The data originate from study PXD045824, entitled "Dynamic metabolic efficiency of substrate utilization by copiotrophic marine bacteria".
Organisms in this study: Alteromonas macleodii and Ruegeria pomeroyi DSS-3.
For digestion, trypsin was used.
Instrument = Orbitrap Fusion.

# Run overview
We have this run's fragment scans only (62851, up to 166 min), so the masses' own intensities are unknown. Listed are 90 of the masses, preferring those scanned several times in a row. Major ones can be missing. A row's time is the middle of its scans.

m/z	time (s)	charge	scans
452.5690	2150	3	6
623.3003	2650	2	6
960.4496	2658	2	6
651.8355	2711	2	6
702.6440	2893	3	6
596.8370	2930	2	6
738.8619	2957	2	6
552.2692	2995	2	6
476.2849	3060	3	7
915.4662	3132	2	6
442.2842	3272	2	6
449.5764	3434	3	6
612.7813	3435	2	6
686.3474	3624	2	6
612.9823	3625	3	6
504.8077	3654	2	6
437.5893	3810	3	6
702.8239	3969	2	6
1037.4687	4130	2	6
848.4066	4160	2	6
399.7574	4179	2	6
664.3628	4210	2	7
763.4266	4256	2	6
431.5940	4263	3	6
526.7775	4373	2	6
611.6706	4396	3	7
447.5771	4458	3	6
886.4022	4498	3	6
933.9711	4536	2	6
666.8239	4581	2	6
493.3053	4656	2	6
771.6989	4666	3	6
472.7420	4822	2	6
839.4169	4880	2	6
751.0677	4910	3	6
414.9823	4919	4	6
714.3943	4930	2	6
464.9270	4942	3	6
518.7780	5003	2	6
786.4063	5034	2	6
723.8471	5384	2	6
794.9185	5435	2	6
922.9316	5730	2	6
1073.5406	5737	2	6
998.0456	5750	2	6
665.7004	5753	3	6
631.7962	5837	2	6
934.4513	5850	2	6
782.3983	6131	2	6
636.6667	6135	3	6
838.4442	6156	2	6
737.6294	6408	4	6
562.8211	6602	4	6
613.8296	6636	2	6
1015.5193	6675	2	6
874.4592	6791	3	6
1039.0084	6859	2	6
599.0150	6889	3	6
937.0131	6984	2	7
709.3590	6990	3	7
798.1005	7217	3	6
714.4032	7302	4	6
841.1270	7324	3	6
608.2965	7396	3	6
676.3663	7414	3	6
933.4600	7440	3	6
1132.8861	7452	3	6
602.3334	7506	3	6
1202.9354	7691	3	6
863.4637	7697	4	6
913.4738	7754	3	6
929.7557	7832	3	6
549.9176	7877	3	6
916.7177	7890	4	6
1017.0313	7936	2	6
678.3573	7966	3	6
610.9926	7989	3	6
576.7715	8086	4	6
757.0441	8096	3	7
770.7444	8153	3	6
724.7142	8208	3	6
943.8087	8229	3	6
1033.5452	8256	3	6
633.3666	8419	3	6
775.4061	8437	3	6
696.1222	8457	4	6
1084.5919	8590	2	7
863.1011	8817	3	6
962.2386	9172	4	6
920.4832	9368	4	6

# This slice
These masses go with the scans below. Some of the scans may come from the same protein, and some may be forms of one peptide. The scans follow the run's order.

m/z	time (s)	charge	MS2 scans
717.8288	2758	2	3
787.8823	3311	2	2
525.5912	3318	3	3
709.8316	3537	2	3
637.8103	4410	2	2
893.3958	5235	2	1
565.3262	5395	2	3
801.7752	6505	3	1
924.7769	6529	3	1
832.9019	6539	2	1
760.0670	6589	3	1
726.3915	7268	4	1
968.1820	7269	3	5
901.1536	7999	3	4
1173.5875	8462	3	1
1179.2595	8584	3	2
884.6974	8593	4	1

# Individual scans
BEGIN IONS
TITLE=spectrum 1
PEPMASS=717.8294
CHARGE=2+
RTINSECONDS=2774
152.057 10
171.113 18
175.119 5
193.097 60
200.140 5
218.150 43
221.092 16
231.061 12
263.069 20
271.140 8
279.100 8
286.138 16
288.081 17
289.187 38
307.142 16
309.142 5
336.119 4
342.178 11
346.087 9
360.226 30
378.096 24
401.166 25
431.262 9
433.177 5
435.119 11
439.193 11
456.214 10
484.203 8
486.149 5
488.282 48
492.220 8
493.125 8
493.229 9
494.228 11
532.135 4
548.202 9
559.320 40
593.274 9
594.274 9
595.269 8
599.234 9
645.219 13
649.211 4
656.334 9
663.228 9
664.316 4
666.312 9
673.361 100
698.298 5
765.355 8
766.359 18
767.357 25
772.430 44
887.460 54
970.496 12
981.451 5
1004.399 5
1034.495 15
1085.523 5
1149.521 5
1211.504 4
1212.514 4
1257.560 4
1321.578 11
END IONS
ID: LGDDM(ox)DVNAGAAAAK
How sure: almost certain
Explained peaks:
ion	m/z
b2	171.113
y2-H2O	200.140
y2	218.150
int(DD)	231.061
int(DM(ox))	263.069
int(AGAA)	271.140
b3	286.138
int(GDD)	288.081
y3	289.187
int(VNAG)	342.178
y4	360.226
int(DDM(ox))	378.096
b4	401.166
y5	431.262
int(GDDM(ox))	435.119
b5-CH4SO	484.203
y6	488.282
int(DDM(ox)D)	493.125
b5	548.202
y7	559.320
b6-CH4SO	599.234
b6-H2O	645.219
y8-NH3	656.334
b6	663.228
y8	673.361
b7-CH4SO	698.298
y9	772.430
y10	887.460
y11-CH4SO	970.496
b10	1004.399
y11	1034.495
y12-CH4SO	1085.523
y12	1149.521
y14	1321.578

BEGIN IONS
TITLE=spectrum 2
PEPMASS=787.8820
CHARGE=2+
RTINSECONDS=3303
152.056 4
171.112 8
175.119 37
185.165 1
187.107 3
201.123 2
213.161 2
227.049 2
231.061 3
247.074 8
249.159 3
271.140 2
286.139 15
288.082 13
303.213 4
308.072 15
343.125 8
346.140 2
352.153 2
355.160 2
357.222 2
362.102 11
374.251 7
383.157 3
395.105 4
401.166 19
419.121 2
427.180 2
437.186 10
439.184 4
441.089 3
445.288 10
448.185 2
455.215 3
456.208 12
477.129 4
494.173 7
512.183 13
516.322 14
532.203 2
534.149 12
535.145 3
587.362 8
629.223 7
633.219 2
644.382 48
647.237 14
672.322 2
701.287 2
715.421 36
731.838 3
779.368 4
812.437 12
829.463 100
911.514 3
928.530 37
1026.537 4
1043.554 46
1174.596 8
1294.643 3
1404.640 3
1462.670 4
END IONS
Compared with scan 1, this peptide measures about 140.11 Da heavier. Recurring here: that scan's b2, b3 and b4. Moved by the same mass: scan 1's y11 to 1174.596 (y12 here).
ID: LGDDMDVNAGAAAAKR
How sure: almost certain
Explained peaks:
ion	m/z
b2	171.112
y1	175.119
int(DD)	231.061
int(DM)	247.074
int(AGAA)	271.140
b3	286.139
int(GDD)	288.082
y2	303.213
int(MDV)	346.140
y3-NH3	357.222
int(DDM)	362.102
y3	374.251
b4-H2O	383.157
b4	401.166
int(GDDM)	419.121
y4	445.288
int(DDMD)	477.129
y5	516.322
b5	532.203
y6	587.362
b6-H2O	629.223
y7	644.382
b6	647.237
y8	715.421
precursor-NH3²⁺	779.368
y9-NH3	812.437
y9	829.463
y10-NH3	911.514
y10	928.530
y11-NH3	1026.537
y11	1043.554
y12	1174.596
y14	1404.640

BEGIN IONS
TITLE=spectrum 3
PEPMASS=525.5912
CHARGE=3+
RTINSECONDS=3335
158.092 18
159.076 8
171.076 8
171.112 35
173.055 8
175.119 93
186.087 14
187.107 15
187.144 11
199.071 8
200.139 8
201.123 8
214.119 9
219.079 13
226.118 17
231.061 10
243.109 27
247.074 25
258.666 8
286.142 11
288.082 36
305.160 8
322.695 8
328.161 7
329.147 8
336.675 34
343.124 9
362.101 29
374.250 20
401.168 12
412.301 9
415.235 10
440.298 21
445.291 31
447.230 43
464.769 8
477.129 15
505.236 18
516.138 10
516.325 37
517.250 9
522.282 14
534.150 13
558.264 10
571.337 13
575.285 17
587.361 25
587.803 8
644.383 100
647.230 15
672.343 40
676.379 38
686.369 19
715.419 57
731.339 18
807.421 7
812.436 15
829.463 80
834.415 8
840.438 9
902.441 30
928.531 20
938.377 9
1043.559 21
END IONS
The same neutral mass as scan 2, at another charge. The peaks in common include that scan's y4, y5, y6, y7, y8, y9, y10 and y11.
ID: LGDDMDVNAGAAAAKR
How sure: almost certain
Explained peaks:
ion	m/z
y1-NH3	158.092
b2	171.112
int(GD)	173.055
y1	175.119
int(NA)	186.087
int(AK)	200.139
int(VN)	214.119
int(DM-CO)	219.079
int(DD)	231.061
int(NAG)	243.109
int(DM)	247.074
y5²⁺	258.666
b3	286.142
int(GDD)	288.082
y7²⁺	322.695
int(DVN)	329.147
int(DDM)	362.101
y3	374.250
b4	401.168
y9²⁺	415.235
y4	445.291
y10²⁺	464.769
int(DDMD)	477.129
y5	516.325
y11²⁺	522.282
y6	587.361
y12²⁺	587.803
y7	644.383
b6	647.230
y8	715.419
y15²⁺	731.339
y9-NH3	812.436
y9	829.463
y10	928.531
y11	1043.559

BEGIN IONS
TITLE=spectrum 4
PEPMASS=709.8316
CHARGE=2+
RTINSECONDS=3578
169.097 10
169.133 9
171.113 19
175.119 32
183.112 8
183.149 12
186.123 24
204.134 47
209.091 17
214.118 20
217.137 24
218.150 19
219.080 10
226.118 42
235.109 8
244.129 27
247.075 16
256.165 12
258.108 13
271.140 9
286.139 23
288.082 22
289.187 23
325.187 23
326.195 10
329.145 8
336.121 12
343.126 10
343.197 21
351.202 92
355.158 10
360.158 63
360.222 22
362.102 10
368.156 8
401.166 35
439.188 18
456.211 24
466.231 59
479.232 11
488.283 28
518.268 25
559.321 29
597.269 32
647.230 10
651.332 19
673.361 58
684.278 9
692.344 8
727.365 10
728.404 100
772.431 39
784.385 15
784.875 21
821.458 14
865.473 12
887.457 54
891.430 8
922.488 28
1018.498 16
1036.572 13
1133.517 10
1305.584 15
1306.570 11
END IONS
Against scan 1, this peptide measures about 16.00 Da lighter. Recurring here: scan 1's y2, y3, y4, y6, y7, y8, y9 and y10. Moved by the same mass: scan 1's b6 to 647.230, y11 to 1018.498, y12 to 1133.517, y14 to 1305.584.
ID: LGDDMDVNAGAAAAK
How sure: almost certain
Explained peaks:
ion	m/z
b2	171.113
int(AAA)	214.118
y2	218.150
int(AGAA)	271.140
b3	286.139
int(GDD)	288.082
y3	289.187
int(DVN)	329.145
y4-NH3	343.197
y4	360.222
int(DDM)	362.102
b4	401.166
y6	488.283
y7	559.321
b6	647.230
y8	673.361
y9	772.431
y10	887.457
y11	1018.498
y12	1133.517
y14	1305.584

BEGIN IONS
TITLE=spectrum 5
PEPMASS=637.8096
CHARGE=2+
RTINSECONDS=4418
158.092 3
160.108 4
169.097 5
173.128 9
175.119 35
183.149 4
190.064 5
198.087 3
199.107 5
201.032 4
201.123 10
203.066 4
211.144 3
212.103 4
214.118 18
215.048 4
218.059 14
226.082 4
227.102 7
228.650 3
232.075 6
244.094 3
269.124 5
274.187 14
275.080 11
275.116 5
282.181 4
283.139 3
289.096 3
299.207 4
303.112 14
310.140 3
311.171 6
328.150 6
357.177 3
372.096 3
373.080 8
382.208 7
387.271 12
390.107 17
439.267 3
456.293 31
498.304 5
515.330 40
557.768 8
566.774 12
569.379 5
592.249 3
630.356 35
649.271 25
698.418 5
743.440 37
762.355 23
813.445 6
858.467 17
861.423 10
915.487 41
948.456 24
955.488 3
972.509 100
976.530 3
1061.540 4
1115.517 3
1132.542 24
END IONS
ID: AAC(cam)GGDLDQLVR
How sure: almost certain
Explained peaks:
ion	m/z
y1-NH3	158.092
y1	175.119
int(C(cam)G-CO)	190.064
int(C(cam)G)	218.059
int(AC(cam))	232.075
int(DQ)	244.094
y2	274.187
int(C(cam)GG)	275.080
a3	275.116
int(AC(cam)G)	289.096
b3	303.112
int(LDQ)	357.177
y3	387.271
int(C(cam)GGD)	390.107
y4-NH3	498.304
y4	515.330
y10-H2O²⁺	557.768
y10²⁺	566.774
y5	630.356
y6	743.440
y7	858.467
y8	915.487
y9-NH3	955.488
y9	972.509
y10-NH3	1115.517
y10	1132.542
Likely interfering peptide: AAALSVLGC(cam)GAER [z=2] - b3 214.118, y5 592.249, y6 649.271, y7 762.355, y8 861.423, y9 948.456, y10 1061.540

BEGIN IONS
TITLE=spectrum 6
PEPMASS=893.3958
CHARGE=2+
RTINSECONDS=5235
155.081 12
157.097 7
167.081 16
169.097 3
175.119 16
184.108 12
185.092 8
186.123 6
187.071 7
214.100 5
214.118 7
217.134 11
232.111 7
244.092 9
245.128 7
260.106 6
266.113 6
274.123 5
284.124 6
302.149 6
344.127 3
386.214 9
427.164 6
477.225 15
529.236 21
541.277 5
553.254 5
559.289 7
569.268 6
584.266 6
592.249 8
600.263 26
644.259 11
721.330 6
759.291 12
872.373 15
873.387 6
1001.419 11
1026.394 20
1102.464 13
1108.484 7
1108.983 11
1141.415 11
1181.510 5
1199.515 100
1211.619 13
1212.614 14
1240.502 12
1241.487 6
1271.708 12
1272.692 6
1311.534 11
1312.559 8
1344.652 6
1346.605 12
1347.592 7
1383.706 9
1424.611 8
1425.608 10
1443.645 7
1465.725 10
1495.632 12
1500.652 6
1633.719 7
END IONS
ID: no confident match

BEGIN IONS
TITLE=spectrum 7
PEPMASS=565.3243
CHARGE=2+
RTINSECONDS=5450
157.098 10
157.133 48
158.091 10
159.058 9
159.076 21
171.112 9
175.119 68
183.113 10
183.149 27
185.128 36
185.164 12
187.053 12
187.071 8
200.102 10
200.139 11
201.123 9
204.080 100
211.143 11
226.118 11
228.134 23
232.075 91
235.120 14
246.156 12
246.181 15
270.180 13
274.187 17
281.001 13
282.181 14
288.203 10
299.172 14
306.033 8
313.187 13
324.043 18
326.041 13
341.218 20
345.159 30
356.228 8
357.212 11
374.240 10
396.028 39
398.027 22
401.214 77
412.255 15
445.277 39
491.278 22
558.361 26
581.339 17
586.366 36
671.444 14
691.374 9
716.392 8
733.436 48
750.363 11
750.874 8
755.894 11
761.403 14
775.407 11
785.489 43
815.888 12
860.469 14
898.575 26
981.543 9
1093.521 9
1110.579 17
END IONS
ID: C(cam)AINLLAQVK
How sure: almost certain
Explained peaks:
ion	m/z
a2	204.080
b2	232.075
y2	246.181
int(AIN)	299.172
int(LAQ)	313.187
int(INL)	341.218
b3	345.159
y3-H2O	356.228
y3-NH3	357.212
y3	374.240
int(AINL)	412.255
y4	445.277
y5	558.361
y6	671.444
y7	785.489
y8	898.575

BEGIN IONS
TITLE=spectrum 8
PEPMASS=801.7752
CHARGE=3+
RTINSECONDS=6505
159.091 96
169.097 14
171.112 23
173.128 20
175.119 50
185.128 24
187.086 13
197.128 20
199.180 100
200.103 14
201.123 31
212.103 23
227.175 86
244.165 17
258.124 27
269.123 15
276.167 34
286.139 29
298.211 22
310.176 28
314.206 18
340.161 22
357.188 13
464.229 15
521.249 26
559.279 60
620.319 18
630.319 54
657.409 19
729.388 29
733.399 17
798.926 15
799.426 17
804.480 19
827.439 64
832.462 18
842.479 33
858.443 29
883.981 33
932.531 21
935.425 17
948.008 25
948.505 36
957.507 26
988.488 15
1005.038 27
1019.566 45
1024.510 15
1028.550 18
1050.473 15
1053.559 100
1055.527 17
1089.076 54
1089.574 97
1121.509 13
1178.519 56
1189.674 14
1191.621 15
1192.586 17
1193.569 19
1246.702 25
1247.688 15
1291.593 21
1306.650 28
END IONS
ID: LIAPNGALGPWRDTVLVAPGETR
How sure: almost certain
Explained peaks:
ion	m/z
immonium W	159.091
int(AP)	169.097
int(LG)	171.112
int(TV-CO)	173.128
y1	175.119
int(IA)	185.128
a2	199.180
int(TV)	201.123
int(PN)	212.103
b2	227.175
int(PNG)	269.123
y2	276.167
b3	298.211
int(TVL)	314.206
int(APNG)	340.161
y5	559.279
y6	630.319
y7	729.388
y14²⁺	798.926
y14²⁺ iso1	799.426
y15²⁺	827.439
y8	842.479
y16²⁺	883.981
y18²⁺	948.008
y18²⁺ iso1	948.505
y19²⁺	1005.038
y20²⁺	1053.559
y21²⁺	1089.076
y21²⁺ iso1	1089.574
b12	1246.702

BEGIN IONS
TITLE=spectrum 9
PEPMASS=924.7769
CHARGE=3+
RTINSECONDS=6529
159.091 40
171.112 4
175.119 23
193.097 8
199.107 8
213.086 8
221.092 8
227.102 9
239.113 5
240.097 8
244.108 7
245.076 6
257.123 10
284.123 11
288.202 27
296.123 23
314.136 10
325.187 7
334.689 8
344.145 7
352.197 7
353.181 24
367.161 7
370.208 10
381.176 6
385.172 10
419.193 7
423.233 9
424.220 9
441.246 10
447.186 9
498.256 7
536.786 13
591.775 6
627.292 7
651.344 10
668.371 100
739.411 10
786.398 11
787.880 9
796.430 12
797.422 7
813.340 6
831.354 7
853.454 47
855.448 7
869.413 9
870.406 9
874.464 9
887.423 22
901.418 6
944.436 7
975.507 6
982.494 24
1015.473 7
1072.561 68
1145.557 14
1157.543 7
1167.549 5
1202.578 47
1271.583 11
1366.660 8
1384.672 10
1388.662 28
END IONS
ID: QQIAPEGYPDTAIWGYEGGAPGPEIR
How sure: almost certain
Explained peaks:
ion	m/z
immonium W	159.091
y1	175.119
int(GY-CO)	193.097
int(PE-CO)	199.107
int(PD)	213.086
int(GY)	221.092
int(PE)	227.102
b2-H2O	239.113
b2-NH3	240.097
int(WG)	244.108
b2	257.123
int(PEG)	284.123
y2	288.202
int(PDT-H2O)	296.123
int(PDT)	314.136
y6²⁺	334.689
b3-H2O	352.197
b3-NH3	353.181
b3	370.208
int(PGPE)	381.176
int(PDTA)	385.172
b4-H2O	423.233
b4-NH3	424.220
b4	441.246
int(PEGY)	447.186
int(PDTAI)	498.256
y6-NH3	651.344
y6	668.371
y7	739.411
y8	796.430
y9	853.454
b8-H2O	869.413
b8	887.423
y10	982.494
y11	1145.557
y22-H2O²⁺	1157.543
y12	1202.578
b12	1271.583
b13-H2O	1366.660
b13	1384.672
y13	1388.662

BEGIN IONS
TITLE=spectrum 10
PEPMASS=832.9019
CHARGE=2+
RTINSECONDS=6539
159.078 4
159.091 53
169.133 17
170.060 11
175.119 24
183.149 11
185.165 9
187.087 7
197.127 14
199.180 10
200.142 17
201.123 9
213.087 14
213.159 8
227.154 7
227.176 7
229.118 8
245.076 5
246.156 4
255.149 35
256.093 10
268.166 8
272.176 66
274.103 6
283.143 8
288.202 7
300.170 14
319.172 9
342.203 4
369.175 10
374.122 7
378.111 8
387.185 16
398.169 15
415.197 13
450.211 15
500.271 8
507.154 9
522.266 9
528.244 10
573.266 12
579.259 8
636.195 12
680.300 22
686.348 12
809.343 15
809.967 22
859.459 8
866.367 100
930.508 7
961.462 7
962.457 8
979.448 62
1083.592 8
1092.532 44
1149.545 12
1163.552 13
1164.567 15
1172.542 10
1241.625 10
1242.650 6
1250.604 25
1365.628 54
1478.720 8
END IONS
ID: WLDSALLGETEMSGR
How sure: almost certain
Explained peaks:
ion	m/z
int(SA)	159.078
immonium W	159.091
y1	175.119
int(LL-CO)	199.180
int(LD-CO)	201.123
int(LL)	227.176
int(LD)	229.118
int(DSA-H2O)	256.093
a2	272.176
int(DSA)	274.103
b2	300.170
y3	319.172
int(LDSA)	387.185
b3	415.197
y4	450.211
b5	573.266
y5	579.259
y6	680.300
b6	686.348
y7	809.343
y8	866.367
y9	979.448
y10	1092.532
y12	1250.604
y13	1365.628
y14	1478.720

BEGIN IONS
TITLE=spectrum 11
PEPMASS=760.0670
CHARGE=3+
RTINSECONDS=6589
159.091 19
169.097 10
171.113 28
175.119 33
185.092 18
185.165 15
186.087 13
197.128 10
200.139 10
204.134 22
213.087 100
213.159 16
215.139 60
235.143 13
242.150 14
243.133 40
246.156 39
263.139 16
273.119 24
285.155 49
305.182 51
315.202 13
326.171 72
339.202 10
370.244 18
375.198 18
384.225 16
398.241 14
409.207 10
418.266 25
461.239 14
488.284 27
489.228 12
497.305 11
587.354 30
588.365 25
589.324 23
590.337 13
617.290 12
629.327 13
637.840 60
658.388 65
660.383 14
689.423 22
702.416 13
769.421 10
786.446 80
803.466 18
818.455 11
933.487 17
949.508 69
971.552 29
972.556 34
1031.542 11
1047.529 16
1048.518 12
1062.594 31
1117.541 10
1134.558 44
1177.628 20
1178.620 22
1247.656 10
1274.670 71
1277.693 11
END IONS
ID: IGNIVYVSGQISNDETGLITGK
How sure: almost certain
Explained peaks:
ion	m/z
b2	171.113
y2	204.134
int(SGQ)	273.119
b3	285.155
y3	305.182
a4	370.244
int(GNIV)	384.225
b4	398.241
y4	418.266
b5	497.305
y6	588.365
b6	660.383
y7	689.423
y8	818.455
y9	933.487
b10	1031.542
y10	1047.529
y11-NH3	1117.541
y11	1134.558
y12	1247.656
Likely interfering peptide: IEPDLYQAVLEAR [z=2] - y1 175.119, b2 243.133, y2 246.156, y3 375.198, y4 488.284, y5 587.354, y6 658.388, y7 786.446, y8 949.508, y9 1062.594, y11 1274.670

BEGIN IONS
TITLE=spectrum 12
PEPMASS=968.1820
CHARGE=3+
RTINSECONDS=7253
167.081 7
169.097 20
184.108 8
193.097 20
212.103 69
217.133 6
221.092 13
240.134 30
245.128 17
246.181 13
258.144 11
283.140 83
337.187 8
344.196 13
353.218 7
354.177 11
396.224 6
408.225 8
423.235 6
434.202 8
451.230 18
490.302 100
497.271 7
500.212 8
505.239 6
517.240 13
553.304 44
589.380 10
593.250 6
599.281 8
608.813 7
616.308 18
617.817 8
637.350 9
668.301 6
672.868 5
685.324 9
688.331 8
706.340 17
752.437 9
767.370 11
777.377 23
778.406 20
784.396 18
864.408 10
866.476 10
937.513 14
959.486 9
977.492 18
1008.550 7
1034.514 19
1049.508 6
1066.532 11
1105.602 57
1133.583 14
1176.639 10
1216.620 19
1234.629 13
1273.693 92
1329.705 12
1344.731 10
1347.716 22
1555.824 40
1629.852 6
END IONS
ID: GYEDKLASLGVTLPNAPAPAANYVPFVK
How sure: almost certain
Explained peaks:
ion	m/z
int(AP)	169.097
int(PN-CO)	184.108
a2	193.097
int(PN)	212.103
int(PF-CO)	217.133
b2	221.092
int(APA)	240.134
int(PF)	245.128
y2	246.181
int(SLG)	258.144
int(PNA)	283.140
int(APAP)	337.187
int(VPF)	344.196
int(NAPA)	354.177
int(LPNA)	396.224
int(PAPAA)	408.225
int(PNAPA)	451.230
y4	490.302
int(PAANY)	517.240
y10²⁺	553.304
b5	593.250
b12-H2O²⁺	608.813
int(PAANYV)	616.308
b12²⁺	617.817
y12²⁺	637.350
y13²⁺	672.868
b6-H2O	688.331
b6	706.340
y6	752.437
b7	777.377
b8	864.408
y7	866.476
y8	937.513
b9-H2O	959.486
b9	977.492
y9	1008.550
b10	1034.514
y10	1105.602
b11	1133.583
y11	1176.639
b12-H2O	1216.620
b12	1234.629
y12	1273.693
b13-H2O	1329.705
y13	1344.731
b13	1347.716
y15	1555.824
b16	1629.852

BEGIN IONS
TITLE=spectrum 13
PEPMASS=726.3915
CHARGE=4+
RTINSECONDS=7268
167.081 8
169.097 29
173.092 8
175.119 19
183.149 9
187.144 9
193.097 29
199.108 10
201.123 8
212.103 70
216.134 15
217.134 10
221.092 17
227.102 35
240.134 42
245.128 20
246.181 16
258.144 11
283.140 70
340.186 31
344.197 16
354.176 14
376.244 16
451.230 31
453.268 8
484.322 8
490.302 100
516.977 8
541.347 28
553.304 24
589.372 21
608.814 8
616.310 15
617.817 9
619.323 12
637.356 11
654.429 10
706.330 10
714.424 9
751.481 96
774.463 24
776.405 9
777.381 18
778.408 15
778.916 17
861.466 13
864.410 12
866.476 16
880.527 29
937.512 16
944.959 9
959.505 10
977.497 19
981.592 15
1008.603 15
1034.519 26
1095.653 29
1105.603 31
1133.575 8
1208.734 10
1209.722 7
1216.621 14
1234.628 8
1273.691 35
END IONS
The same neutral mass as scan 12, at another charge and at about the same time. Shared peaks include that scan's y2, y4, y7, y8, y10, y10²⁺, y12 and y12²⁺.
ID: GYEDKLASLGVTLPNAPAPAANYVPFVK
How sure: almost certain
Explained peaks:
ion	m/z
a2	193.097
b2	221.092
int(APA)	240.134
y2	246.181
int(SLG)	258.144
int(PNA)	283.140
int(VPF)	344.197
int(NAPA)	354.176
int(PNAPA)	451.230
y4	490.302
y10²⁺	553.304
y5	589.372
b12-H2O²⁺	608.814
int(PAANYV)	616.310
b12²⁺	617.817
y12²⁺	637.356
b7	777.381
y15²⁺	778.408
y15²⁺ iso1	778.916
b8	864.410
y7	866.476
y8	937.512
b9	977.497
b10	1034.519
y10	1105.603
b11	1133.575
b12-H2O	1216.621
b12	1234.628
y12	1273.691

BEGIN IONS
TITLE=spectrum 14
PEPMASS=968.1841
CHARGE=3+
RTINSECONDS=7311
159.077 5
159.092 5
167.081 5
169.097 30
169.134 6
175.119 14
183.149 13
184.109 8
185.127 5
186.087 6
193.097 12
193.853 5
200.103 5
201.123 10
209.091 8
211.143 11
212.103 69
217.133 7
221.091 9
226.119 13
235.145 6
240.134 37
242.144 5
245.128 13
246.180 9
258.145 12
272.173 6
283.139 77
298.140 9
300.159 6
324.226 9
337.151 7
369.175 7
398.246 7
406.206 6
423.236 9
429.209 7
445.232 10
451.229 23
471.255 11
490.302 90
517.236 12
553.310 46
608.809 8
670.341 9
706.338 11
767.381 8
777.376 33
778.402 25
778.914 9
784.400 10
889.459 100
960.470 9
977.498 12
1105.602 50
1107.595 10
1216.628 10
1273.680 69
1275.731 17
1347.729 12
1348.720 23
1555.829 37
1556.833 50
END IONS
The same precursor as scan 12. Recurring here: that scan's b9, b13, y2, y4, y10, y10²⁺, y12 and y15.
ID: GYEDKLASLGVTLPNAPAPAANYVPFVK
How sure: highly likely
Explained peaks:
ion	m/z
a2	193.097
b2	221.091
int(APA)	240.134
y2	246.180
int(SLG)	258.145
int(PNA)	283.139
int(PNAPA)	451.229
y4	490.302
int(PAANY)	517.236
y10²⁺	553.310
b12-H2O²⁺	608.809
b6	706.338
b7	777.376
y15²⁺	778.402
b9-NH3	960.470
b9	977.498
y10	1105.602
b12-H2O	1216.628
y12	1273.680
b13	1347.729
y15	1555.829
y15 iso1	1556.833

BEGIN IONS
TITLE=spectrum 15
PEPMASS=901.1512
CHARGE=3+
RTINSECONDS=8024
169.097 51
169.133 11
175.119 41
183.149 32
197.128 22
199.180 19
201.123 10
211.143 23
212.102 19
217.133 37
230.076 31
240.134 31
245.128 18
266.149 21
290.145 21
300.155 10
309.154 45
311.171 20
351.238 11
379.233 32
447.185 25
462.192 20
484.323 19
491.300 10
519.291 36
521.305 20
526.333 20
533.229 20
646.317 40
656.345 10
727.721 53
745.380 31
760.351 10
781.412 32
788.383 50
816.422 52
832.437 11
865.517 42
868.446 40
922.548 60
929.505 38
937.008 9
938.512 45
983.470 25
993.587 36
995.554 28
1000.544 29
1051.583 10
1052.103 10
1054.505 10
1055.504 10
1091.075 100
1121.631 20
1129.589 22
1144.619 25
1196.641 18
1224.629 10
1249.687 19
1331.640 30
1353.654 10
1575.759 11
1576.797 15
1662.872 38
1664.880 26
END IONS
ID: AAPAPLPPNPLPVIEGLADSPLHQMR
How sure: highly likely
Explained peaks:
ion	m/z
y1	175.119
b3	240.134
int(PAP)	266.149
int(IEG)	300.155
int(PPN)	309.154
b4	311.171
int(PAPL)	379.233
int(PLPPN)	519.291
b6	521.305
y6	781.412
y7	868.446
y17²⁺	937.008
y8	983.470
y9	1054.505
y9 iso1	1055.504
y20²⁺	1091.075
y12	1353.654
y15	1662.872

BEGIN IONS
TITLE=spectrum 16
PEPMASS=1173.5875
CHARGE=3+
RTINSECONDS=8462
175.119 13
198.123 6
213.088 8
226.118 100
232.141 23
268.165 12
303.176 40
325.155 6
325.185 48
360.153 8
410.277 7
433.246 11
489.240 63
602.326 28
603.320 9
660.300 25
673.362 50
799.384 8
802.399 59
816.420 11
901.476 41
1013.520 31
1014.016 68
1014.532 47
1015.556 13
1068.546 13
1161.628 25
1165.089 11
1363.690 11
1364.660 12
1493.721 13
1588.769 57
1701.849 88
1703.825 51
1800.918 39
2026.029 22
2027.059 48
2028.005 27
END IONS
ID: LTAFVNSTPDFTAQPQVIN(-nh3)GASDFLVEALGEAGR
How sure: about even
Explained peaks:
ion	m/z
y1	175.119
int(QP-CO)	198.123
int(PD)	213.088
int(QP)	226.118
y2	232.141
b3-H2O	268.165
y3	303.176
int(PQV)	325.185
b4	433.246
y5	489.240
y6	602.326
int(PDFTAQ)	660.300
y7	673.362
y8	802.399
b8-H2O	816.420
y9	901.476
y20²⁺	1013.520
y20²⁺ iso1	1014.016
y21-H2O²⁺	1068.546
y11	1161.628
y13	1363.690
b14	1493.721
y16	1588.769
y17	1701.849
y18	1800.918
y20	2026.029
b19	2028.005

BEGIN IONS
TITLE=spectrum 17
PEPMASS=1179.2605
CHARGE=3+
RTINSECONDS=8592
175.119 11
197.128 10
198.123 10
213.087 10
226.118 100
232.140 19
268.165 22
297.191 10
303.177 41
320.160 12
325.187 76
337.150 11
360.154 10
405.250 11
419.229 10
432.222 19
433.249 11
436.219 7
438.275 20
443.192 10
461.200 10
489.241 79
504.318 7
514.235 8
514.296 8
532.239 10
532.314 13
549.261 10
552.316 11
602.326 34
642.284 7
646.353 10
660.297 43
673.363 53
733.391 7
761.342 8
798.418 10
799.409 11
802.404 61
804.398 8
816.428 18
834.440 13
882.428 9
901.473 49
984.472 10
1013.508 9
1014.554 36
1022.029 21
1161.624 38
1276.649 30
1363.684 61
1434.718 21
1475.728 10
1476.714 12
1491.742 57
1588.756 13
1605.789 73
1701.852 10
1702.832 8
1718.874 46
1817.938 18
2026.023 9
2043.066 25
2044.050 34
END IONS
ID: LTAFVNSTPDFTAQPQVINGASDFLVEALGEAGR
How sure: almost certain
Explained peaks:
ion	m/z
y1	175.119
b2-H2O	197.128
int(QP-CO)	198.123
int(PD)	213.087
int(QP)	226.118
y2	232.140
b3-H2O	268.165
y3	303.177
int(TAF)	320.160
int(PQV)	325.187
int(PDF)	360.154
a4	405.250
int(TAFV)	419.229
y4	432.222
b4	433.249
int(TPDF)	461.200
y5	489.241
a5	504.318
b5-H2O	514.296
int(PDFTA)	532.239
b5	532.314
int(PQVIN)	552.316
y6	602.326
b6	646.353
int(PDFTAQ)	660.297
y7	673.363
b7	733.391
y8	802.404
b8-H2O	816.428
b8	834.440
y9	901.473
y20-NH3²⁺	1013.508
y10	1014.554
y20²⁺	1022.029
y11	1161.624
y12	1276.649
y13	1363.684
y14	1434.718
b14-H2O	1475.728
b14-NH3	1476.714
y15	1491.742
y16-NH3	1588.756
y16	1605.789
y17-NH3	1701.852
y33-H2O²⁺	1702.832
y17	1718.874
y20-NH3	2026.023
y20	2043.066

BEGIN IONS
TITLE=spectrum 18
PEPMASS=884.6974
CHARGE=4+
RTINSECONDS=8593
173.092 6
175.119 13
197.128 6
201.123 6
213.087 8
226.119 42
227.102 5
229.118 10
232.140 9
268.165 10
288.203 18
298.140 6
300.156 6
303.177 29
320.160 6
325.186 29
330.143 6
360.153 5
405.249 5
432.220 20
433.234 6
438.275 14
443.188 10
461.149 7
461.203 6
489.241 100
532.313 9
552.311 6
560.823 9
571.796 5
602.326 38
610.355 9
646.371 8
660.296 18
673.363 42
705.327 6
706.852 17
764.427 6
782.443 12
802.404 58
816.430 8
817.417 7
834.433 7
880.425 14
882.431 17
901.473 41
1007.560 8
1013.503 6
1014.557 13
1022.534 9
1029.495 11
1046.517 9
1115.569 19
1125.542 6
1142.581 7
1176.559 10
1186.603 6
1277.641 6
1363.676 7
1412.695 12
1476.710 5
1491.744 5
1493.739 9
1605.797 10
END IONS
Same neutral mass as scan 17, in a different charge state and at about the same time. Recurring here: scan 17's y6, y7, y8, y9, y10, y13, y15 and y16.
ID: LTAFVNSTPDFTAQPQVINGASDFLVEALGEAGR
How sure: almost certain
Explained peaks:
ion	m/z
int(TA)	173.092
y1	175.119
b2-H2O	197.128
int(VE-CO)	201.123
int(PD)	213.087
int(QP)	226.119
int(VE)	229.118
y2	232.140
b3-H2O	268.165
int(VEA)	300.156
y3	303.177
int(TAF)	320.160
int(PQV)	325.186
int(NGAS)	330.143
int(PDF)	360.153
y4	432.220
int(TPDF)	461.203
y5	489.241
b5	532.313
int(PQVIN)	552.311
y6	602.326
int(PDFTAQ)	660.296
y7	673.363
y8	802.404
b8-H2O	816.430
b8	834.433
y9	901.473
y10	1014.557
b10-NH3	1029.495
b10	1046.517
b11-NH3	1176.559
y13	1363.676
b14-NH3	1476.710
y15	1491.744
b14	1493.739
y16	1605.797

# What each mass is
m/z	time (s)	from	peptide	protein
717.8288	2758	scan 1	LGDDM(ox)DVNAGAAAAK	Endoribonuclease L-PSP family protein (Q5LM34)
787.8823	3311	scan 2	LGDDMDVNAGAAAAKR	Endoribonuclease L-PSP family protein (Q5LM34)
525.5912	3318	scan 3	LGDDMDVNAGAAAAKR	Endoribonuclease L-PSP family protein (Q5LM34)
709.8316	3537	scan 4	LGDDMDVNAGAAAAK	Endoribonuclease L-PSP family protein (Q5LM34)
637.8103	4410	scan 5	AAC(cam)GGDLDQLVR	Endoribonuclease L-PSP family protein (Q5LM34)
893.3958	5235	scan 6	unknown	-
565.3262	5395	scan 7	C(cam)AINLLAQVK	Endoribonuclease L-PSP family protein (Q5LM34)
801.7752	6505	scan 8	LIAPNGALGPWRDTVLVAPGETR	Multicopper oxidase domain protein (Q5LTQ2)
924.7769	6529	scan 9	QQIAPEGYPDTAIWGYEGGAPGPEIR	Multicopper oxidase domain protein (Q5LTQ2)
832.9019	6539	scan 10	WLDSALLGETEMSGR	Multicopper oxidase domain protein (Q5LTQ2)
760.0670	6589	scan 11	IGNIVYVSGQISNDETGLITGK	Endoribonuclease L-PSP family protein (Q5LM34)
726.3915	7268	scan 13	GYEDKLASLGVTLPNAPAPAANYVPFVK	Endoribonuclease L-PSP family protein (Q5LM34)
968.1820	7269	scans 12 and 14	GYEDKLASLGVTLPNAPAPAANYVPFVK	Endoribonuclease L-PSP family protein (Q5LM34)
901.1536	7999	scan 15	AAPAPLPPNPLPVIEGLADSPLHQMR	Multicopper oxidase domain protein (Q5LTQ2)
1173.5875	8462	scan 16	LTAFVNSTPDFTAQPQVIN(-nh3)GASDFLVEALGEAGR (only a guess)	Endoribonuclease L-PSP family protein (Q5LM34), if the peptide is right
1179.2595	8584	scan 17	LTAFVNSTPDFTAQPQVINGASDFLVEALGEAGR	Endoribonuclease L-PSP family protein (Q5LM34)
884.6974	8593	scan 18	LTAFVNSTPDFTAQPQVINGASDFLVEALGEAGR	Endoribonuclease L-PSP family protein (Q5LM34)

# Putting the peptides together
- Scans 1, 2, 3, 4, 5, 7, 11, 12, 13, 14, 17 and 18: 7 peptides of Endoribonuclease L-PSP family protein (SPO3730, Q5LM34). These scans cover residues 2-89 and 93-126 of its 152 residues. Scan 16 may belong here too.
- Scans 8, 9, 10 and 15: 4 peptides of Multicopper oxidase domain protein (SPO1361, Q5LTQ2). These scans cover residues 36-61, 302-327, 335-349 and 403-425 of its 458 residues.